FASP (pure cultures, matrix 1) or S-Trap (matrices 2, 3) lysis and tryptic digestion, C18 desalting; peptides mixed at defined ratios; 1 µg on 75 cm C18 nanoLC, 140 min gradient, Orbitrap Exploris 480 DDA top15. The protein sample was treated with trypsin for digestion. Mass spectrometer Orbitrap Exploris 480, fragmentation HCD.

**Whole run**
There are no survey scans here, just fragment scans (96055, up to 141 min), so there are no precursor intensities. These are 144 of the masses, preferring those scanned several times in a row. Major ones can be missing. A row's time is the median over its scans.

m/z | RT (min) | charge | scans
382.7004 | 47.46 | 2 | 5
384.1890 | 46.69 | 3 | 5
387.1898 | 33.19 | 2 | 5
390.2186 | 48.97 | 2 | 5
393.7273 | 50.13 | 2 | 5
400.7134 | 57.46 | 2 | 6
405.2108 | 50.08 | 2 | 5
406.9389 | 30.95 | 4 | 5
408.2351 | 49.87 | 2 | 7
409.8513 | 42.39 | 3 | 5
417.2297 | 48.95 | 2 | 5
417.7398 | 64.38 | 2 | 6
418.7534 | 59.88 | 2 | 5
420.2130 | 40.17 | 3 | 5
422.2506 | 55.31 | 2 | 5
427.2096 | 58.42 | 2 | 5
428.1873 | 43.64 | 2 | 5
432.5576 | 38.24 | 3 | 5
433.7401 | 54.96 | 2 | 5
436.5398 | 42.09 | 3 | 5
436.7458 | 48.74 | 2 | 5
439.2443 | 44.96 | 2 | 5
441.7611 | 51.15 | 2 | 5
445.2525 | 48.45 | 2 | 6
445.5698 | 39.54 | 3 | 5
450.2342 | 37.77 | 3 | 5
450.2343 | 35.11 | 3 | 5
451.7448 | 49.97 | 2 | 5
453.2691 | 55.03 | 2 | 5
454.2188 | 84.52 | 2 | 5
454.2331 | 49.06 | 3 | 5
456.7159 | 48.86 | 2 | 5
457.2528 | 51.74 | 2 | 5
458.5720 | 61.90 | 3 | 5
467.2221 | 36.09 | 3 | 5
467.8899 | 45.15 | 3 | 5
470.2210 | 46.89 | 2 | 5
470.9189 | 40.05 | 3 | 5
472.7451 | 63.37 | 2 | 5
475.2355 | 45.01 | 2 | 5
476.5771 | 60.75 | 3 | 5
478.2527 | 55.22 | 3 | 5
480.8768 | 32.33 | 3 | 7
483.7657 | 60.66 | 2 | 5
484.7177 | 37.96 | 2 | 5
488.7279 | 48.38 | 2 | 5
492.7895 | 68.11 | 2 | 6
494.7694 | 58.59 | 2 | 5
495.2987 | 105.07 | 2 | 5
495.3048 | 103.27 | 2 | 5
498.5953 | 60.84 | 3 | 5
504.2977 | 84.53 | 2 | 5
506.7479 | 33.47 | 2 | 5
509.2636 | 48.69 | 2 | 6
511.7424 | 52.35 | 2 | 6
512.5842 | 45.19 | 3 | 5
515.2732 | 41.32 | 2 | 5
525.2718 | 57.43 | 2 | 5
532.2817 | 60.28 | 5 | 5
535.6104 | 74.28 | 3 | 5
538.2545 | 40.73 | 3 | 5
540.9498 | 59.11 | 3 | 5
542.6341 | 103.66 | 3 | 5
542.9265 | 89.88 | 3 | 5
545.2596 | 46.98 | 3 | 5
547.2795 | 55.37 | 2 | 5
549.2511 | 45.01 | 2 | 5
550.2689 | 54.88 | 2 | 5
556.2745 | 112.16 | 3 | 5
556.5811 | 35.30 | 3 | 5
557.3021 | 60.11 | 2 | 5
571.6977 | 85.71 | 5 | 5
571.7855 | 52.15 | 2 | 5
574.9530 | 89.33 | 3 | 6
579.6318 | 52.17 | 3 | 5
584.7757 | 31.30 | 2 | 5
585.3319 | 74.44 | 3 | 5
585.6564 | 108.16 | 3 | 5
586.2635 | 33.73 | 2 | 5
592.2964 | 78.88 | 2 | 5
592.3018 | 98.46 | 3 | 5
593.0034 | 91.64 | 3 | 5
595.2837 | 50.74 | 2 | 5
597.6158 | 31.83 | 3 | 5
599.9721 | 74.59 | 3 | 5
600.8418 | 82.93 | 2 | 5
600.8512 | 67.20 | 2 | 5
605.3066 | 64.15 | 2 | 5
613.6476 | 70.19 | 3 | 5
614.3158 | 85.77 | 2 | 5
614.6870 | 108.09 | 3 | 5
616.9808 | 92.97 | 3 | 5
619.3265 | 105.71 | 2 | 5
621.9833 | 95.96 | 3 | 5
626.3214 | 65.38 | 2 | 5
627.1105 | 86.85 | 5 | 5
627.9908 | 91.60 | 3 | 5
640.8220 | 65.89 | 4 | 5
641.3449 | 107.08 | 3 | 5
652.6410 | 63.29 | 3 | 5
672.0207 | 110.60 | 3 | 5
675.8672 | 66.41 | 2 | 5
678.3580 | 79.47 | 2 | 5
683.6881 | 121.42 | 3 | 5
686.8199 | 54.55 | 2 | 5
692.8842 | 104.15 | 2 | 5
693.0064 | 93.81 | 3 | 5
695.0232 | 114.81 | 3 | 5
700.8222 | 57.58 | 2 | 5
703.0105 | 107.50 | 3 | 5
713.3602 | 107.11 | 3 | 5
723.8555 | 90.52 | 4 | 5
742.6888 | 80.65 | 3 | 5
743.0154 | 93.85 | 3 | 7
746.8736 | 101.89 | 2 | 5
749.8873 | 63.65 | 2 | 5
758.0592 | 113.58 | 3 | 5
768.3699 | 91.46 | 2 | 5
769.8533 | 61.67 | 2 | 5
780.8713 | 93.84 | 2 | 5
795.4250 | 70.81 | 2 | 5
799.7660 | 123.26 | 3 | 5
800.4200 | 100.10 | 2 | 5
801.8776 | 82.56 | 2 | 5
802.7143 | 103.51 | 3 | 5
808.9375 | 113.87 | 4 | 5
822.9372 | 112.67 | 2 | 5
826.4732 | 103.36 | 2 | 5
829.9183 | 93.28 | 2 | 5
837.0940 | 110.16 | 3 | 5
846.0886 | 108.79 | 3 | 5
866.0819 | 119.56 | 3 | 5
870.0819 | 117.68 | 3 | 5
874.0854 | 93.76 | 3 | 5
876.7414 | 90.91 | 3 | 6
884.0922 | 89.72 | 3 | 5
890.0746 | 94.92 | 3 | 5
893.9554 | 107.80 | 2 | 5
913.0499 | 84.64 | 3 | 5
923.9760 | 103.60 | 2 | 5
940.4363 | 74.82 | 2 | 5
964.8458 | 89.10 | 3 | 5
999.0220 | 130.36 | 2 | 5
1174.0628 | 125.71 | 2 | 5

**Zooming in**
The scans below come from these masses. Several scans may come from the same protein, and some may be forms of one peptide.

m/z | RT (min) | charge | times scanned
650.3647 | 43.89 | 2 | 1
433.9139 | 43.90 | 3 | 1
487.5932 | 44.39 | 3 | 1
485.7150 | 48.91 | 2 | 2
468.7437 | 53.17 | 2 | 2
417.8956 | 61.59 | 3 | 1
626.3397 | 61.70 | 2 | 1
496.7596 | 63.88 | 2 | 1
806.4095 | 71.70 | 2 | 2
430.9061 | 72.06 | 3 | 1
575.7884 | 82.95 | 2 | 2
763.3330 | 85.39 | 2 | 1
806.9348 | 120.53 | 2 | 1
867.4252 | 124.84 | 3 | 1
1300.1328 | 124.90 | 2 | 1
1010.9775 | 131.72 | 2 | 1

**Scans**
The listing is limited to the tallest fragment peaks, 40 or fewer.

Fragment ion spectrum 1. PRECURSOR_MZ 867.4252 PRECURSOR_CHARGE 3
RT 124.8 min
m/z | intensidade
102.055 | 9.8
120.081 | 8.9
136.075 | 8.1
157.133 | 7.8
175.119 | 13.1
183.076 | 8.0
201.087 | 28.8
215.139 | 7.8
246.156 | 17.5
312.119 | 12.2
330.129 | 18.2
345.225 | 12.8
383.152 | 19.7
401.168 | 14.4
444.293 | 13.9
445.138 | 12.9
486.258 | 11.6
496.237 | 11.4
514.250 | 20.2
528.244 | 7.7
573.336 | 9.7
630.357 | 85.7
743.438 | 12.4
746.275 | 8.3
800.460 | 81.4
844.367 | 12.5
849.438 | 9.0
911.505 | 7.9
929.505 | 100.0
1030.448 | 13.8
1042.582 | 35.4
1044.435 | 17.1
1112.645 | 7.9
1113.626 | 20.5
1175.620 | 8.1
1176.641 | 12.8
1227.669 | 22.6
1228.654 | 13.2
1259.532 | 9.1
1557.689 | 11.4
Annotated peaks: a(1) = 102.055, y(1) = 175.119, b(2)-H2O = 183.076, b(2) = 201.087, y(2) = 246.156, b(3)-H2O = 312.119, b(3) = 330.129, y(3) = 345.225, b(4)-H2O = 383.152, b(4) = 401.168, y(4) = 444.293, a(5) = 486.258, b(5)-H2O = 496.237, b(5) = 514.250, y(5) = 573.336, y(6) = 630.357, y(7) = 743.438, y(8) = 800.460, b(9) = 844.367, y(9) = 929.505, b(10) = 1030.448, y(10) = 1042.582, y(11) = 1113.626, y(12) = 1227.669, b(15) = 1557.689
Suggested sequence: EAEALSGDAWNDLNAIEGIGEVVAR picked at isotope +1
Confidence: 0.95
Alternative assignments: n/a
Protein: DNA ligase (ligA, Q1ME47, Rhizobium johnstonii)

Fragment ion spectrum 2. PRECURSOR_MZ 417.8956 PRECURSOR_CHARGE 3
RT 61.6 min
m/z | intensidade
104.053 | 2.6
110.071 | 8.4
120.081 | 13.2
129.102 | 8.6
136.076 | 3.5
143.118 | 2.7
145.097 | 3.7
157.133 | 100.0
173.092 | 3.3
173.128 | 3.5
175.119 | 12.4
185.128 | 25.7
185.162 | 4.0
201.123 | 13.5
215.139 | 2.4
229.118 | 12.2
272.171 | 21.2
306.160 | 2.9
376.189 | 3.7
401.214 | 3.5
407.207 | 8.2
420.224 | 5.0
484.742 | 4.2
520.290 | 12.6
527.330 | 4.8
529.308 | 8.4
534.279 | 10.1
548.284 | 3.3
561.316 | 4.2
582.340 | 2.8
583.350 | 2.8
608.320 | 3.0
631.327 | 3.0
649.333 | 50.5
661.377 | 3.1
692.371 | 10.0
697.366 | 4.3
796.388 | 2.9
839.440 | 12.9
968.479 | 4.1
Annotated peaks: immonium F = 120.081, immonium Y = 136.076, a(2) = 157.133, y(1) = 175.119, b(2) = 185.128, internal VE-CO = 201.123, internal VE = 229.118, y(2) = 272.171, internal VEF = 376.189, y(3) = 401.214, y(6)++ = 420.224, y(7)++ = 484.742, y(4) = 529.308, y(8)++ = 534.279, y(5) = 692.371, y(6) = 839.440, y(7) = 968.479
Suggested sequence: AIVEFYKEPR
Confidence: 0.99
Alternative assignments: n/a
Protein: DNA ligase (ligA, Q1ME47, Rhizobium johnstonii)

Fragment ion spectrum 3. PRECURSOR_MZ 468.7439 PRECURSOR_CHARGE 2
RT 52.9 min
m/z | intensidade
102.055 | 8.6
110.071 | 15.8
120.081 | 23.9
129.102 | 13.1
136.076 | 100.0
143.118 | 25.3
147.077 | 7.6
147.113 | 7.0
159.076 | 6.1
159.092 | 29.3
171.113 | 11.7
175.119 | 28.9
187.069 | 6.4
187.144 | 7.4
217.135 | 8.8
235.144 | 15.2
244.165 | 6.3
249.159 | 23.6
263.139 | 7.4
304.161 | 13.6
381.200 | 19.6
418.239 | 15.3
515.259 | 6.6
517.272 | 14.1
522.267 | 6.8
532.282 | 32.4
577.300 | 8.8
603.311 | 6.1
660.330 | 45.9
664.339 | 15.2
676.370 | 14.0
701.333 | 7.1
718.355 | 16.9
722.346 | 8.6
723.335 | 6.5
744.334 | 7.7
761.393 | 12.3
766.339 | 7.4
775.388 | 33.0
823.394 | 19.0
Annotated peaks: immonium E = 102.055, immonium Y = 136.076, y(1) = 175.119, a(2) = 249.159, y(2) = 304.161, y(5) = 603.311, y(6) = 660.330, y(7) = 823.394
Suggested sequence: LYGAIDER
Confidence: 0.99
Alternative assignments: n/a
Protein: DNA ligase (ligA, Q1ME47, Rhizobium johnstonii)

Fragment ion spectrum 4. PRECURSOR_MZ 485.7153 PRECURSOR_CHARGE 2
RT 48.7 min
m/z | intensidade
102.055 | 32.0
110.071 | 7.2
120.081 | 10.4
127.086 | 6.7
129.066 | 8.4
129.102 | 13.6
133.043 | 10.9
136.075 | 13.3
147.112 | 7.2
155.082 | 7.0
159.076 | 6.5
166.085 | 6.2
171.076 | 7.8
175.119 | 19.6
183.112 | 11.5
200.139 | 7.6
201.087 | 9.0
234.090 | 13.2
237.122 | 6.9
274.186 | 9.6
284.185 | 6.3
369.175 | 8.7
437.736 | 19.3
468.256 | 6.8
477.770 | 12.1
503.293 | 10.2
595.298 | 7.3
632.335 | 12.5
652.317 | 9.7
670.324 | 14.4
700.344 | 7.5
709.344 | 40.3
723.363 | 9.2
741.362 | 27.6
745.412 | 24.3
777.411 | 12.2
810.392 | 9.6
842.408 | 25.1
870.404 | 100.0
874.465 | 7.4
Annotated peaks: immonium F = 120.081, a(1) = 133.043, y(1) = 175.119, a(2) = 234.090, y(4) = 595.298, y(5) = 652.317, y(6) = 709.344, y(7) = 810.392
Suggested sequence: C(+57.02)TGGFIC(+57.02)R
Confidence: 0.99
Alternative assignments: n/a
Protein: DNA ligase (ligA, Q1ME47, Rhizobium johnstonii)

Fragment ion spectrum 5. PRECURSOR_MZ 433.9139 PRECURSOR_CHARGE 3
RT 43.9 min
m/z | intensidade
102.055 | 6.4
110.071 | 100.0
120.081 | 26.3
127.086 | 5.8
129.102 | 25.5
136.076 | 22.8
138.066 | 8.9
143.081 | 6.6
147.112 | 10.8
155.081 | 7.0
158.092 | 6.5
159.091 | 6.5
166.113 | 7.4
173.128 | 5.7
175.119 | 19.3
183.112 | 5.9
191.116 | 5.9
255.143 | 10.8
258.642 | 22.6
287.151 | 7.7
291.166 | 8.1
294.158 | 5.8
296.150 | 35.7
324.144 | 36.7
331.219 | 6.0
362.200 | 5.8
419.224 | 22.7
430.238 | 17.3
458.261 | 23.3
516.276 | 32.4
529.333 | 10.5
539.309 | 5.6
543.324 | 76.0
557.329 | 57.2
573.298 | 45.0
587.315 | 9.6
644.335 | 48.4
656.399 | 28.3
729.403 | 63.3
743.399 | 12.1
Annotated peaks: y(1)-H2O = 129.102, y(1) = 147.112, y(6)++ = 258.642, y(7)++ = 287.151, y(3) = 291.166, y(4) = 362.200, y(5) = 419.224, b(4) = 458.261, y(6) = 516.276, a(5) = 529.333, b(5) = 557.329, y(7) = 573.298, y(8) = 644.335, b(6) = 656.399, y(9) = 743.399
Suggested sequence: KTDIVVAGPGAGSK
Confidence: 0.99
Alternative assignments: n/a
Protein: DNA ligase (ligA, Q1ME47, Rhizobium johnstonii)

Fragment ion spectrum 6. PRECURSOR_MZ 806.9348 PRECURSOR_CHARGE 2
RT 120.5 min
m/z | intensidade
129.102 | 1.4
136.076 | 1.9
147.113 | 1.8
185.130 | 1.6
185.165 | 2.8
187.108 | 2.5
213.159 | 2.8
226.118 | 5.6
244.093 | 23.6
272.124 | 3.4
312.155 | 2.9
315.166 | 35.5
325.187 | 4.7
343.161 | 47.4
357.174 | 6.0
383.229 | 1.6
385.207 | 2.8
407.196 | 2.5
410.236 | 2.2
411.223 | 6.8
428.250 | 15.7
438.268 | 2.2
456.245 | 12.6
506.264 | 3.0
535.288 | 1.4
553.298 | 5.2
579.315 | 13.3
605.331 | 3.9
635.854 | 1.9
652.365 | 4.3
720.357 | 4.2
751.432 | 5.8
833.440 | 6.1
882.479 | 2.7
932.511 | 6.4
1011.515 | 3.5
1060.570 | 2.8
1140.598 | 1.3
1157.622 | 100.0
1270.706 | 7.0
Annotated peaks: y(1)-H2O = 129.102, y(1) = 147.113, internal VI-CO = 185.165, internal VI = 213.159, internal PQ = 226.118, b(3) = 244.093, internal GDV = 272.124, a(4) = 315.166, internal PQV = 325.187, b(4) = 343.161, internal GDVI = 385.207, y(3) = 407.196, a(5) = 428.250, internal VIPQ = 438.268, b(5) = 456.245, y(4) = 506.264, b(6)-H2O = 535.288, b(6) = 553.298, y(10)++ = 579.315, y(5) = 605.331, y(11)++ = 635.854, internal PQVLDV = 652.365, y(6) = 720.357, y(7) = 833.440, y(8) = 932.511, y(9) = 1060.570, y(10)-NH3 = 1140.598, y(10) = 1157.622, y(11) = 1270.706
Suggested sequence: AGDVIPQVLDVVMEK
Confidence: 0.99
Alternative assignments: n/a
Protein: DNA ligase (ligA, Q1ME47, Rhizobium johnstonii)

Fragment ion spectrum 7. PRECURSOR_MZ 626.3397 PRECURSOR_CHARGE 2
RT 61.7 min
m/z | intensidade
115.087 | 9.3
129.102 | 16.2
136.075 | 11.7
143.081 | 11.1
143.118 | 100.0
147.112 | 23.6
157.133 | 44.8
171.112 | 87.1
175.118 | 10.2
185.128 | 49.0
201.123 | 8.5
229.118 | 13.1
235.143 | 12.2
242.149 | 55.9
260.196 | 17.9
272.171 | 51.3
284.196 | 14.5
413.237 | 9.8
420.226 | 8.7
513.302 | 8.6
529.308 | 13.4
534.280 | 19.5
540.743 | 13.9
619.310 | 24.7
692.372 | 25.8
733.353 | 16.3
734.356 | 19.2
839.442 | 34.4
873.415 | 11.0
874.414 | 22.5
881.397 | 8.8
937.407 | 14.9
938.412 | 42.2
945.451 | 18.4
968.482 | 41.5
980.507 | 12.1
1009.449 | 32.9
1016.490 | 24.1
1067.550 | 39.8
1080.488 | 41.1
The same neutral mass as scan 2, in a different charge state and at about the same time. The peaks in common include scan 2's y(1), y(2), y(4), y(5), y(6), y(6)++, y(7) and y(8)++.
Annotated peaks: immonium Y = 136.075, a(2) = 157.133, y(1) = 175.118, b(2) = 185.128, y(2) = 272.171, b(3) = 284.196, b(4) = 413.237, y(6)++ = 420.226, y(4) = 529.308, y(8)++ = 534.280, y(5) = 692.372, y(6) = 839.442, y(7) = 968.482, b(8) = 980.507, y(8) = 1067.550
Suggested sequence: AIVEFYKEPR
Confidence: 0.99
Alternative assignments: n/a
Protein: DNA ligase (ligA, Q1ME47, Rhizobium johnstonii)
Likely co-fragmented peptide: AVAAGM(+15.99)NPM(+15.99)DLK (2+), giving y(1) = 147.112, b(2) = 171.112, b(3) = 242.149, y(2) = 260.196, y(5) = 619.310, y(6) = 733.353, y(8) = 937.407

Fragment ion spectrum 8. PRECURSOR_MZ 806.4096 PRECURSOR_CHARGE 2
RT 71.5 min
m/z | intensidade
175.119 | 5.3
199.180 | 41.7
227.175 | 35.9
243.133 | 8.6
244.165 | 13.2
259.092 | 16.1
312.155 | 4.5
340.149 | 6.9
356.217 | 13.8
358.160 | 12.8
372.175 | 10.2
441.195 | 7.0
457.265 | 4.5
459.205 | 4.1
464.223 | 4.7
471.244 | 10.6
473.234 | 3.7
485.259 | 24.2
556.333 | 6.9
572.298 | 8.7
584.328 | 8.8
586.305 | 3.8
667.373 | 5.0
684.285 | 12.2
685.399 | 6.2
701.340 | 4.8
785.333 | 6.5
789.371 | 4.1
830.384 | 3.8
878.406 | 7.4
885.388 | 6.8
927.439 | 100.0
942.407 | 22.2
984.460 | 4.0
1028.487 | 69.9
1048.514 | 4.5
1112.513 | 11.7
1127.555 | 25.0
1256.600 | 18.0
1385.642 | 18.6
Annotated peaks: a(2) = 199.180, b(2) = 227.175, internal LE = 243.133, y(2) = 244.165, internal EE = 259.092, internal EEV-H2O = 340.149, b(3) = 356.217, internal EEV = 358.160, internal LEE = 372.175, a(4) = 457.265, internal EEVT = 459.205, y(8)++ = 464.223, internal LEEV = 471.244, b(4) = 485.259, a(5) = 556.333, y(5) = 572.298, b(5) = 584.328, internal PEEAEQ = 684.285, y(6) = 701.340, y(7) = 830.384, y(8) = 927.439, y(9) = 1028.487, y(10) = 1127.555, y(11) = 1256.600, y(12) = 1385.642
Suggested sequence: LLEEVTPEEAEQPK
Confidence: 0.50
Alternative assignments: LIEEVTPEEAEQPK, 0.50
These differ only by I and L, which have the same mass.
Protein: DNA ligase (ligA, Q1ME47, Rhizobium johnstonii)

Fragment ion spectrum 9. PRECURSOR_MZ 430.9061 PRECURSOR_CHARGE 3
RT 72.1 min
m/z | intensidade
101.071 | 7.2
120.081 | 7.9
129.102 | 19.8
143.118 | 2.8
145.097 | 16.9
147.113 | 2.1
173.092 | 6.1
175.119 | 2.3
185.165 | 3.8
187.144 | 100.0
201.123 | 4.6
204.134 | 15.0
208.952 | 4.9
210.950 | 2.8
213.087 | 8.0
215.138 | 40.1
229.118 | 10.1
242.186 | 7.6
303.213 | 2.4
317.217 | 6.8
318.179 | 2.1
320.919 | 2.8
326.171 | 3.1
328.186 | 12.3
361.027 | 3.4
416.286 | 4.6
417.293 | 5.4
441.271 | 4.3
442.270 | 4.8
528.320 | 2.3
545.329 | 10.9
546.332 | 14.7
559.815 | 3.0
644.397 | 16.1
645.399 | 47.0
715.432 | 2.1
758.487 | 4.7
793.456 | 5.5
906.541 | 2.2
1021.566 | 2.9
Annotated peaks: immonium F = 120.081, a(2) = 145.097, b(2) = 173.092, y(1) = 175.119, y(2) = 303.213, y(9)++ = 559.815, y(6) = 793.456, y(7) = 906.541, y(8) = 1021.566
Suggested sequence: TAPDIFTLEKR
Confidence: 0.90
Alternative assignments: n/a
Protein: DNA ligase (ligA, Q1ME47, Rhizobium johnstonii)
Likely co-fragmented peptide: TLVEVLKG (2+), giving y(2) = 204.134, b(2) = 215.138, y(3) = 317.217, y(4) = 416.286, y(5) = 545.329, y(6) = 644.397

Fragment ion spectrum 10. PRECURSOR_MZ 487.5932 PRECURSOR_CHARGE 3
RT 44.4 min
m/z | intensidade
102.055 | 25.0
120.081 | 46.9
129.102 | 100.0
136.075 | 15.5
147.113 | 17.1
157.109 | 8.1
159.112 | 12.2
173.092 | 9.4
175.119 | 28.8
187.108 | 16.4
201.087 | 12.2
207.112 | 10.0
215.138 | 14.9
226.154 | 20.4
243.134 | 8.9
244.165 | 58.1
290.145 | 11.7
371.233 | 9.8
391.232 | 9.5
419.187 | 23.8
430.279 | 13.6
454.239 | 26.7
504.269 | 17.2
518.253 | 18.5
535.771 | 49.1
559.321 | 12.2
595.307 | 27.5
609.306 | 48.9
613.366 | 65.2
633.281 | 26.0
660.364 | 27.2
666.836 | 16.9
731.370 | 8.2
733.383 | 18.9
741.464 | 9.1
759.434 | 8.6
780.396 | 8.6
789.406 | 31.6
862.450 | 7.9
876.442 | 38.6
Annotated peaks: immonium E = 102.055, immonium F = 120.081, y(1)-H2O = 129.102, immonium Y = 136.075, y(1) = 147.113, y(2)-H2O = 226.154, y(2) = 244.165, y(3) = 391.232, b(4) = 454.239, y(8)++ = 504.269, b(9)++ = 535.771, y(10)-H2O++ = 595.307, b(10)++ = 609.306, y(6) = 780.396
Suggested sequence: RPAEARPYEFPK
Confidence: 0.90
Alternative assignments: n/a
Protein: DNA ligase (ligA, Q1ME47, Rhizobium johnstonii)
Likely co-fragmented peptide: VSETELAAR (2+), giving y(1) = 175.119, b(2) = 187.108, y(4) = 430.279, y(5) = 559.321, y(6) = 660.364, y(7) = 789.406, y(8) = 876.442

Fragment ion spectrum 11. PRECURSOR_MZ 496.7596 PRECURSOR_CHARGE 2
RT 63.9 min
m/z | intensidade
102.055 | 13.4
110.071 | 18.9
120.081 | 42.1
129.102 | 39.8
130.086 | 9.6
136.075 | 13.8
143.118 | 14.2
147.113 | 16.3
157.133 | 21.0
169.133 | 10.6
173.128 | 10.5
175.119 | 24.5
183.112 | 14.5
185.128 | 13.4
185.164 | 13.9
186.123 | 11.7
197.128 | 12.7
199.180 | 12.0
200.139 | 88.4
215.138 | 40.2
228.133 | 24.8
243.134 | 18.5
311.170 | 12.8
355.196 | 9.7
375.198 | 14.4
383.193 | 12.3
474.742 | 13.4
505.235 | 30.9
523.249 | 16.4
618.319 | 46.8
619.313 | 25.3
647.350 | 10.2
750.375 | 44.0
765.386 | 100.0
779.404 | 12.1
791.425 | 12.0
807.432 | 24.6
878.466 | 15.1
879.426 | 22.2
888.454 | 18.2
Annotated peaks: immonium E = 102.055, immonium F = 120.081, y(1)-H2O = 129.102, y(1)-NH3 = 130.086, y(1) = 147.113, y(2)-H2O = 186.123, a(2) = 215.138, b(2) = 243.134, y(5)-H2O = 505.235, y(5) = 523.249, y(6)-H2O = 618.319, y(6)-NH3 = 619.313, y(7) = 750.375, y(8) = 879.426
Suggested sequence: LENIDGFGK
Confidence: 0.85
Alternative assignments: NLFLSNER, 0.05
More than one sequence is compatible with the scan.
Protein: DNA ligase (ligA, Q1ME47, Rhizobium johnstonii)

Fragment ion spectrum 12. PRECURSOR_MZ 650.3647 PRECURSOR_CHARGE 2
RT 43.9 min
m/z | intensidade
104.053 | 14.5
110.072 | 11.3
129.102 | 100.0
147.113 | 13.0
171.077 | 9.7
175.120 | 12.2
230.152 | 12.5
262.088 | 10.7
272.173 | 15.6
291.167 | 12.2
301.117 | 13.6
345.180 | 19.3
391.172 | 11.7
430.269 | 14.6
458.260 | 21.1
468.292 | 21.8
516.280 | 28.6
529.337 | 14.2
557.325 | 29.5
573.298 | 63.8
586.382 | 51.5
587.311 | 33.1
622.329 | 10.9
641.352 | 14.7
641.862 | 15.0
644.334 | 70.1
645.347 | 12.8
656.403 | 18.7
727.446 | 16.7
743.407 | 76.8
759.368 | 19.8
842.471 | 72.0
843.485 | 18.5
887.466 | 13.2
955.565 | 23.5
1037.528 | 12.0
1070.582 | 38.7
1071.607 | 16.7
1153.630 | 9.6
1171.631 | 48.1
The same neutral mass as scan 5, at another charge and at about the same time. The peaks in common include that scan's b(5), b(6), y(1), y(3), y(6), y(7), y(8) and y(9).
Annotated peaks: y(1)-H2O = 129.102, y(1) = 147.113, b(2) = 230.152, y(3) = 291.167, b(3) = 345.180, a(4) = 430.269, b(4) = 458.260, y(6) = 516.280, a(5) = 529.337, b(5) = 557.325, y(7) = 573.298, p-H2O++ = 641.352, p-NH3++ = 641.862, y(8) = 644.334, b(6) = 656.403, b(7) = 727.446, y(9) = 743.407, y(10) = 842.471, y(11) = 955.565, y(12) = 1070.582, b(13) = 1153.630, y(13) = 1171.631
Suggested sequence: KTDIVVAGPGAGSK
Confidence: 0.99
Alternative assignments: n/a
Protein: DNA ligase (ligA, Q1ME47, Rhizobium johnstonii)

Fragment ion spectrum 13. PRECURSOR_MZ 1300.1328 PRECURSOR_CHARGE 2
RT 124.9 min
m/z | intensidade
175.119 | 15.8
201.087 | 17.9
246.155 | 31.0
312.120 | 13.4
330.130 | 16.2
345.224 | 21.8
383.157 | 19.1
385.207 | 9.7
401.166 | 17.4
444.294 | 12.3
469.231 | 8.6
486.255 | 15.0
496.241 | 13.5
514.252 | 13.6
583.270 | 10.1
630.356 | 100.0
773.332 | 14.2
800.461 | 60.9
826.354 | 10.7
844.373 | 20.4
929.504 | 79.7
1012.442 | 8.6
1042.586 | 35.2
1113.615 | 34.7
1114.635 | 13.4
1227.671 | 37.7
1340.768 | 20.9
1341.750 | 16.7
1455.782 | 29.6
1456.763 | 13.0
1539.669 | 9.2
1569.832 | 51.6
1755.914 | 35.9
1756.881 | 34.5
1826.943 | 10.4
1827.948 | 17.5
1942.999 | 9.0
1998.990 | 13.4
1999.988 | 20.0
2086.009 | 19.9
Annotated peaks: y(1) = 175.119, b(2) = 201.087, y(2) = 246.155, b(3)-H2O = 312.120, b(3) = 330.130, y(3) = 345.224, b(4)-H2O = 383.157, internal AEAL = 385.207, b(4) = 401.166, y(4) = 444.294, a(5) = 486.255, b(5)-H2O = 496.241, b(5) = 514.252, b(6)-H2O = 583.270, y(6) = 630.356, b(8) = 773.332, y(8) = 800.461, b(9)-H2O = 826.354, b(9) = 844.373, y(9) = 929.504, b(10)-H2O = 1012.442, y(10) = 1042.586, y(11) = 1113.615, y(12) = 1227.671, y(13) = 1340.768, y(14) = 1455.782, b(15)-H2O = 1539.669, y(15) = 1569.832, y(16) = 1755.914, y(17) = 1826.943, y(17) iso1 = 1827.948, y(19) = 1998.990, y(19) iso1 = 1999.988, y(20) = 2086.009
Suggested sequence: EAEALSGDAWNDLNAIEGIGEVVAR
Confidence: 0.99
Alternative assignments: n/a
Protein: DNA ligase (ligA, Q1ME47, Rhizobium johnstonii)

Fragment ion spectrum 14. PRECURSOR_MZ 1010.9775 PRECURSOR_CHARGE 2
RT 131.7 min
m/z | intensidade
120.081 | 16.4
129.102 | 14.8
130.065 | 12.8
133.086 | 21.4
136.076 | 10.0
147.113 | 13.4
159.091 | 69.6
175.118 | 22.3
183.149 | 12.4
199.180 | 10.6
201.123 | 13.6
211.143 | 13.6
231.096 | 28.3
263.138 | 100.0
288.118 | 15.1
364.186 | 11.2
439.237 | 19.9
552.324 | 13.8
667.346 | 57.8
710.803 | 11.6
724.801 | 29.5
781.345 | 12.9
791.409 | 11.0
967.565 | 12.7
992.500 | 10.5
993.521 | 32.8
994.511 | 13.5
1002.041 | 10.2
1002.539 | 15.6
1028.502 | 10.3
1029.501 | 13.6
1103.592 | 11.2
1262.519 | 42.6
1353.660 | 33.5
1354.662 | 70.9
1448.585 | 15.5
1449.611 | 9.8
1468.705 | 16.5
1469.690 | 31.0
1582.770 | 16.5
Annotated peaks: immonium W = 159.091, y(9) = 1002.539, b(11) = 1262.519, b(12) = 1448.585
Suggested sequence: ELGVQTM(+15.99)DEDQWLALISG
Confidence: 0.60
Alternative assignments: n/a
Protein: DNA ligase (ligA, Q1ME47, Rhizobium johnstonii), if the peptide is right

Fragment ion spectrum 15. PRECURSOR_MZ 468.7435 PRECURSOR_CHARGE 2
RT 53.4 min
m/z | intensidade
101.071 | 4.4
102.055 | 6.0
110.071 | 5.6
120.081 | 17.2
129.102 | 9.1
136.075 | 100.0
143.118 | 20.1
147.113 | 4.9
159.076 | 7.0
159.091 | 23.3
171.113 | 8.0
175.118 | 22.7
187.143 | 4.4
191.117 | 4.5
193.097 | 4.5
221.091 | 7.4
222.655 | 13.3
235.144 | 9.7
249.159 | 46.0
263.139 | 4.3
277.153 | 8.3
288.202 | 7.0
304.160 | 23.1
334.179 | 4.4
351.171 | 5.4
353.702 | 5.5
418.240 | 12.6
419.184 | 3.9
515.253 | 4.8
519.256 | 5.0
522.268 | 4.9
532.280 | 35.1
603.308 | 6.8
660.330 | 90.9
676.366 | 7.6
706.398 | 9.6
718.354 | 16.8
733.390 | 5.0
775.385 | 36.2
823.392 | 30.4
The same precursor as scan 3 and at about the same time. The peaks in common include that scan's y(1), y(2), y(5), y(6) and y(7).
Annotated peaks: immonium E = 102.055, immonium Y = 136.075, y(1) = 175.118, internal YG-CO = 193.097, internal YG = 221.091, a(2) = 249.159, b(2) = 277.153, y(2) = 304.160, b(3) = 334.179, y(3) = 419.184, y(5) = 603.308, y(6) = 660.330, y(7) = 823.392
Suggested sequence: LYGAIDER
Confidence: 0.99
Alternative assignments: n/a
Protein: DNA ligase (ligA, Q1ME47, Rhizobium johnstonii)

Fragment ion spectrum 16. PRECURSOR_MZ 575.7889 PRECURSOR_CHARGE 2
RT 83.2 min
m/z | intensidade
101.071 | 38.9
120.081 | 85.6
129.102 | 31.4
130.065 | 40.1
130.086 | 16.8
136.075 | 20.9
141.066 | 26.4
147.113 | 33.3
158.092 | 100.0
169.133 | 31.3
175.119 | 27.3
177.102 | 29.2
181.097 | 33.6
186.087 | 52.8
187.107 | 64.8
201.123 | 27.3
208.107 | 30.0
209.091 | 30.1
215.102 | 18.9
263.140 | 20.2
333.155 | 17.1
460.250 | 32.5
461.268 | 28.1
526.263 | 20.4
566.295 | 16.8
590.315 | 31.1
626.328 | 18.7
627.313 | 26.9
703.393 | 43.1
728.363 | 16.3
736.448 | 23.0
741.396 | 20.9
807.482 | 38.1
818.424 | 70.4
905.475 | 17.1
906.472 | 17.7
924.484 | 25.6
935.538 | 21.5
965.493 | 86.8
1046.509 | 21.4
Annotated peaks: immonium F = 120.081, y(1)-H2O = 129.102, y(1)-NH3 = 130.086, y(1) = 147.113, a(2) = 158.092, b(2) = 186.087, b(3) = 333.155, y(5) = 461.268, y(6) = 590.315, y(7) = 703.393, y(8) = 818.424, y(9) = 965.493
Suggested sequence: NAFDIEGLGSK
Confidence: 0.99
Alternative assignments: n/a
Protein: DNA ligase (ligA, Q1ME47, Rhizobium johnstonii)

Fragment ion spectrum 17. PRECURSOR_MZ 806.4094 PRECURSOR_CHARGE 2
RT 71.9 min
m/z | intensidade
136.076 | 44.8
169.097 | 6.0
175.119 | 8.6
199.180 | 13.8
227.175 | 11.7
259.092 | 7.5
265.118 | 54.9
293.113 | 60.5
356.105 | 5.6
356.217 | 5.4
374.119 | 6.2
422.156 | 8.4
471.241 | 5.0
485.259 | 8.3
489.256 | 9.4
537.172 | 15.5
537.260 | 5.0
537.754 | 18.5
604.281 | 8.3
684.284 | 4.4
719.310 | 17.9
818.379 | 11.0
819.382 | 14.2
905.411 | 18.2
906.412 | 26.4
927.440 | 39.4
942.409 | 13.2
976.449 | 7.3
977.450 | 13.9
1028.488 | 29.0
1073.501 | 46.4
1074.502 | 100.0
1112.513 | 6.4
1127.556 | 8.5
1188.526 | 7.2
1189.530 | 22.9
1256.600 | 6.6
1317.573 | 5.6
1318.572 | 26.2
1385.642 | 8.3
Annotated peaks: a(2) = 199.180, b(2) = 227.175, b(3) = 356.217, b(4) = 485.259, y(8) = 927.440, y(9) = 1028.488, y(10) = 1127.556, y(11) = 1256.600, y(12) = 1385.642
Suggested sequence: LLEEVTPEEAEQPK
Confidence: 0.45
Alternative assignments: LIEEVTPEEAEQPK, 0.45
These differ only by I and L, which have the same mass.
Protein: DNA ligase (ligA, Q1ME47, Rhizobium johnstonii)
Likely co-fragmented peptide: YEEDPASVDDQWR (2+), giving y(1) = 175.119, b(2) = 293.113, b(3) = 422.156, y(3) = 489.256, y(4) = 604.281, y(5) = 719.310, y(6) = 818.379, y(7) = 905.411, y(8) = 976.449, y(9) = 1073.501, y(10) = 1188.526, y(11) = 1317.573

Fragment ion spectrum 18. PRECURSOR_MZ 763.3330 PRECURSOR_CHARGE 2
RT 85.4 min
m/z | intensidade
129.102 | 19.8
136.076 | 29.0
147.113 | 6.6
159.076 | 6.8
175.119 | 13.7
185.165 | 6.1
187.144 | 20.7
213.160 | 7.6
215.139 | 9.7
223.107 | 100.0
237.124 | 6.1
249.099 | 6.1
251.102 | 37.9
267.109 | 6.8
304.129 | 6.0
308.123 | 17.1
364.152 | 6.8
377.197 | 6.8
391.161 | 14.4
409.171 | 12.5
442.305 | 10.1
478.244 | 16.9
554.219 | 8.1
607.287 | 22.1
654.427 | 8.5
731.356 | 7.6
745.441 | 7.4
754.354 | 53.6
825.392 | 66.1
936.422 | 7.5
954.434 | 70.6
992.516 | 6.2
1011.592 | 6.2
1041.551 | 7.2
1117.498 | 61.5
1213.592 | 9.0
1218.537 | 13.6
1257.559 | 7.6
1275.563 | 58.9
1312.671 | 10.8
Annotated peaks: immonium Y = 136.076, internal GT = 159.076, y(1) = 175.119, a(2) = 223.107, b(2) = 251.102, b(3) = 308.123, internal YEA = 364.152, y(3) = 377.197, b(4)-H2O = 391.161, b(4) = 409.171, y(4) = 478.244, b(5)-H2O = 554.219, y(5) = 607.287, y(6) = 754.354, y(7) = 825.392, y(8)-H2O = 936.422, y(8) = 954.434, y(9) = 1117.498, y(10) = 1218.537, y(11)-H2O = 1257.559, y(11) = 1275.563
Suggested sequence: SYGTYEAFETAMR
Confidence: 0.99
Alternative assignments: n/a
Protein: DNA ligase (ligA, Q1ME47, Rhizobium johnstonii)

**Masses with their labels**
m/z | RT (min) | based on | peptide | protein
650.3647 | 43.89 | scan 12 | KTDIVVAGPGAGSK | ligA
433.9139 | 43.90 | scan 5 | KTDIVVAGPGAGSK | ligA
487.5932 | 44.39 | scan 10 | RPAEARPYEFPK | ligA
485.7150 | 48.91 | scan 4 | C(+57.02)TGGFIC(+57.02)R | ligA
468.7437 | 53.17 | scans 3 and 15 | LYGAIDER | ligA
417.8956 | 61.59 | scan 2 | AIVEFYKEPR | ligA
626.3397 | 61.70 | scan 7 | AIVEFYKEPR | ligA
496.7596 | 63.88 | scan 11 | LENIDGFGK | ligA
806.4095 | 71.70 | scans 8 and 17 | LLEEVTPEEAEQPK (I or L uncertain) | ligA
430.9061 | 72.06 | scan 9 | TAPDIFTLEKR | ligA
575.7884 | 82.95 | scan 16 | NAFDIEGLGSK | ligA
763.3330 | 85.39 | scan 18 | SYGTYEAFETAMR | ligA
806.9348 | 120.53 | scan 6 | AGDVIPQVLDVVMEK | ligA
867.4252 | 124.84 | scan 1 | EAEALSGDAWNDLNAIEGIGEVVAR picked at isotope +1 | ligA
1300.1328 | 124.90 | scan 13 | EAEALSGDAWNDLNAIEGIGEVVAR | ligA
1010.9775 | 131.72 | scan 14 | ELGVQTM(+15.99)DEDQWLALISG (uncertain) | ligA, if the peptide is right

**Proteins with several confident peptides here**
- Scans 1, 2, 3, 4, 5, 6, 7, 8, 9, 10, 11, 12, 13, 15, 16, 17 and 18: 12 peptides of DNA ligase (ligA, Q1ME47, Rhizobium johnstonii). These scans cover residues 404-430, 456-463, 477-487, 504-514, 522-530, 536-543, 571-618, 626-639 and 682-695 of its 718 residues. Scan 14 may belong here too.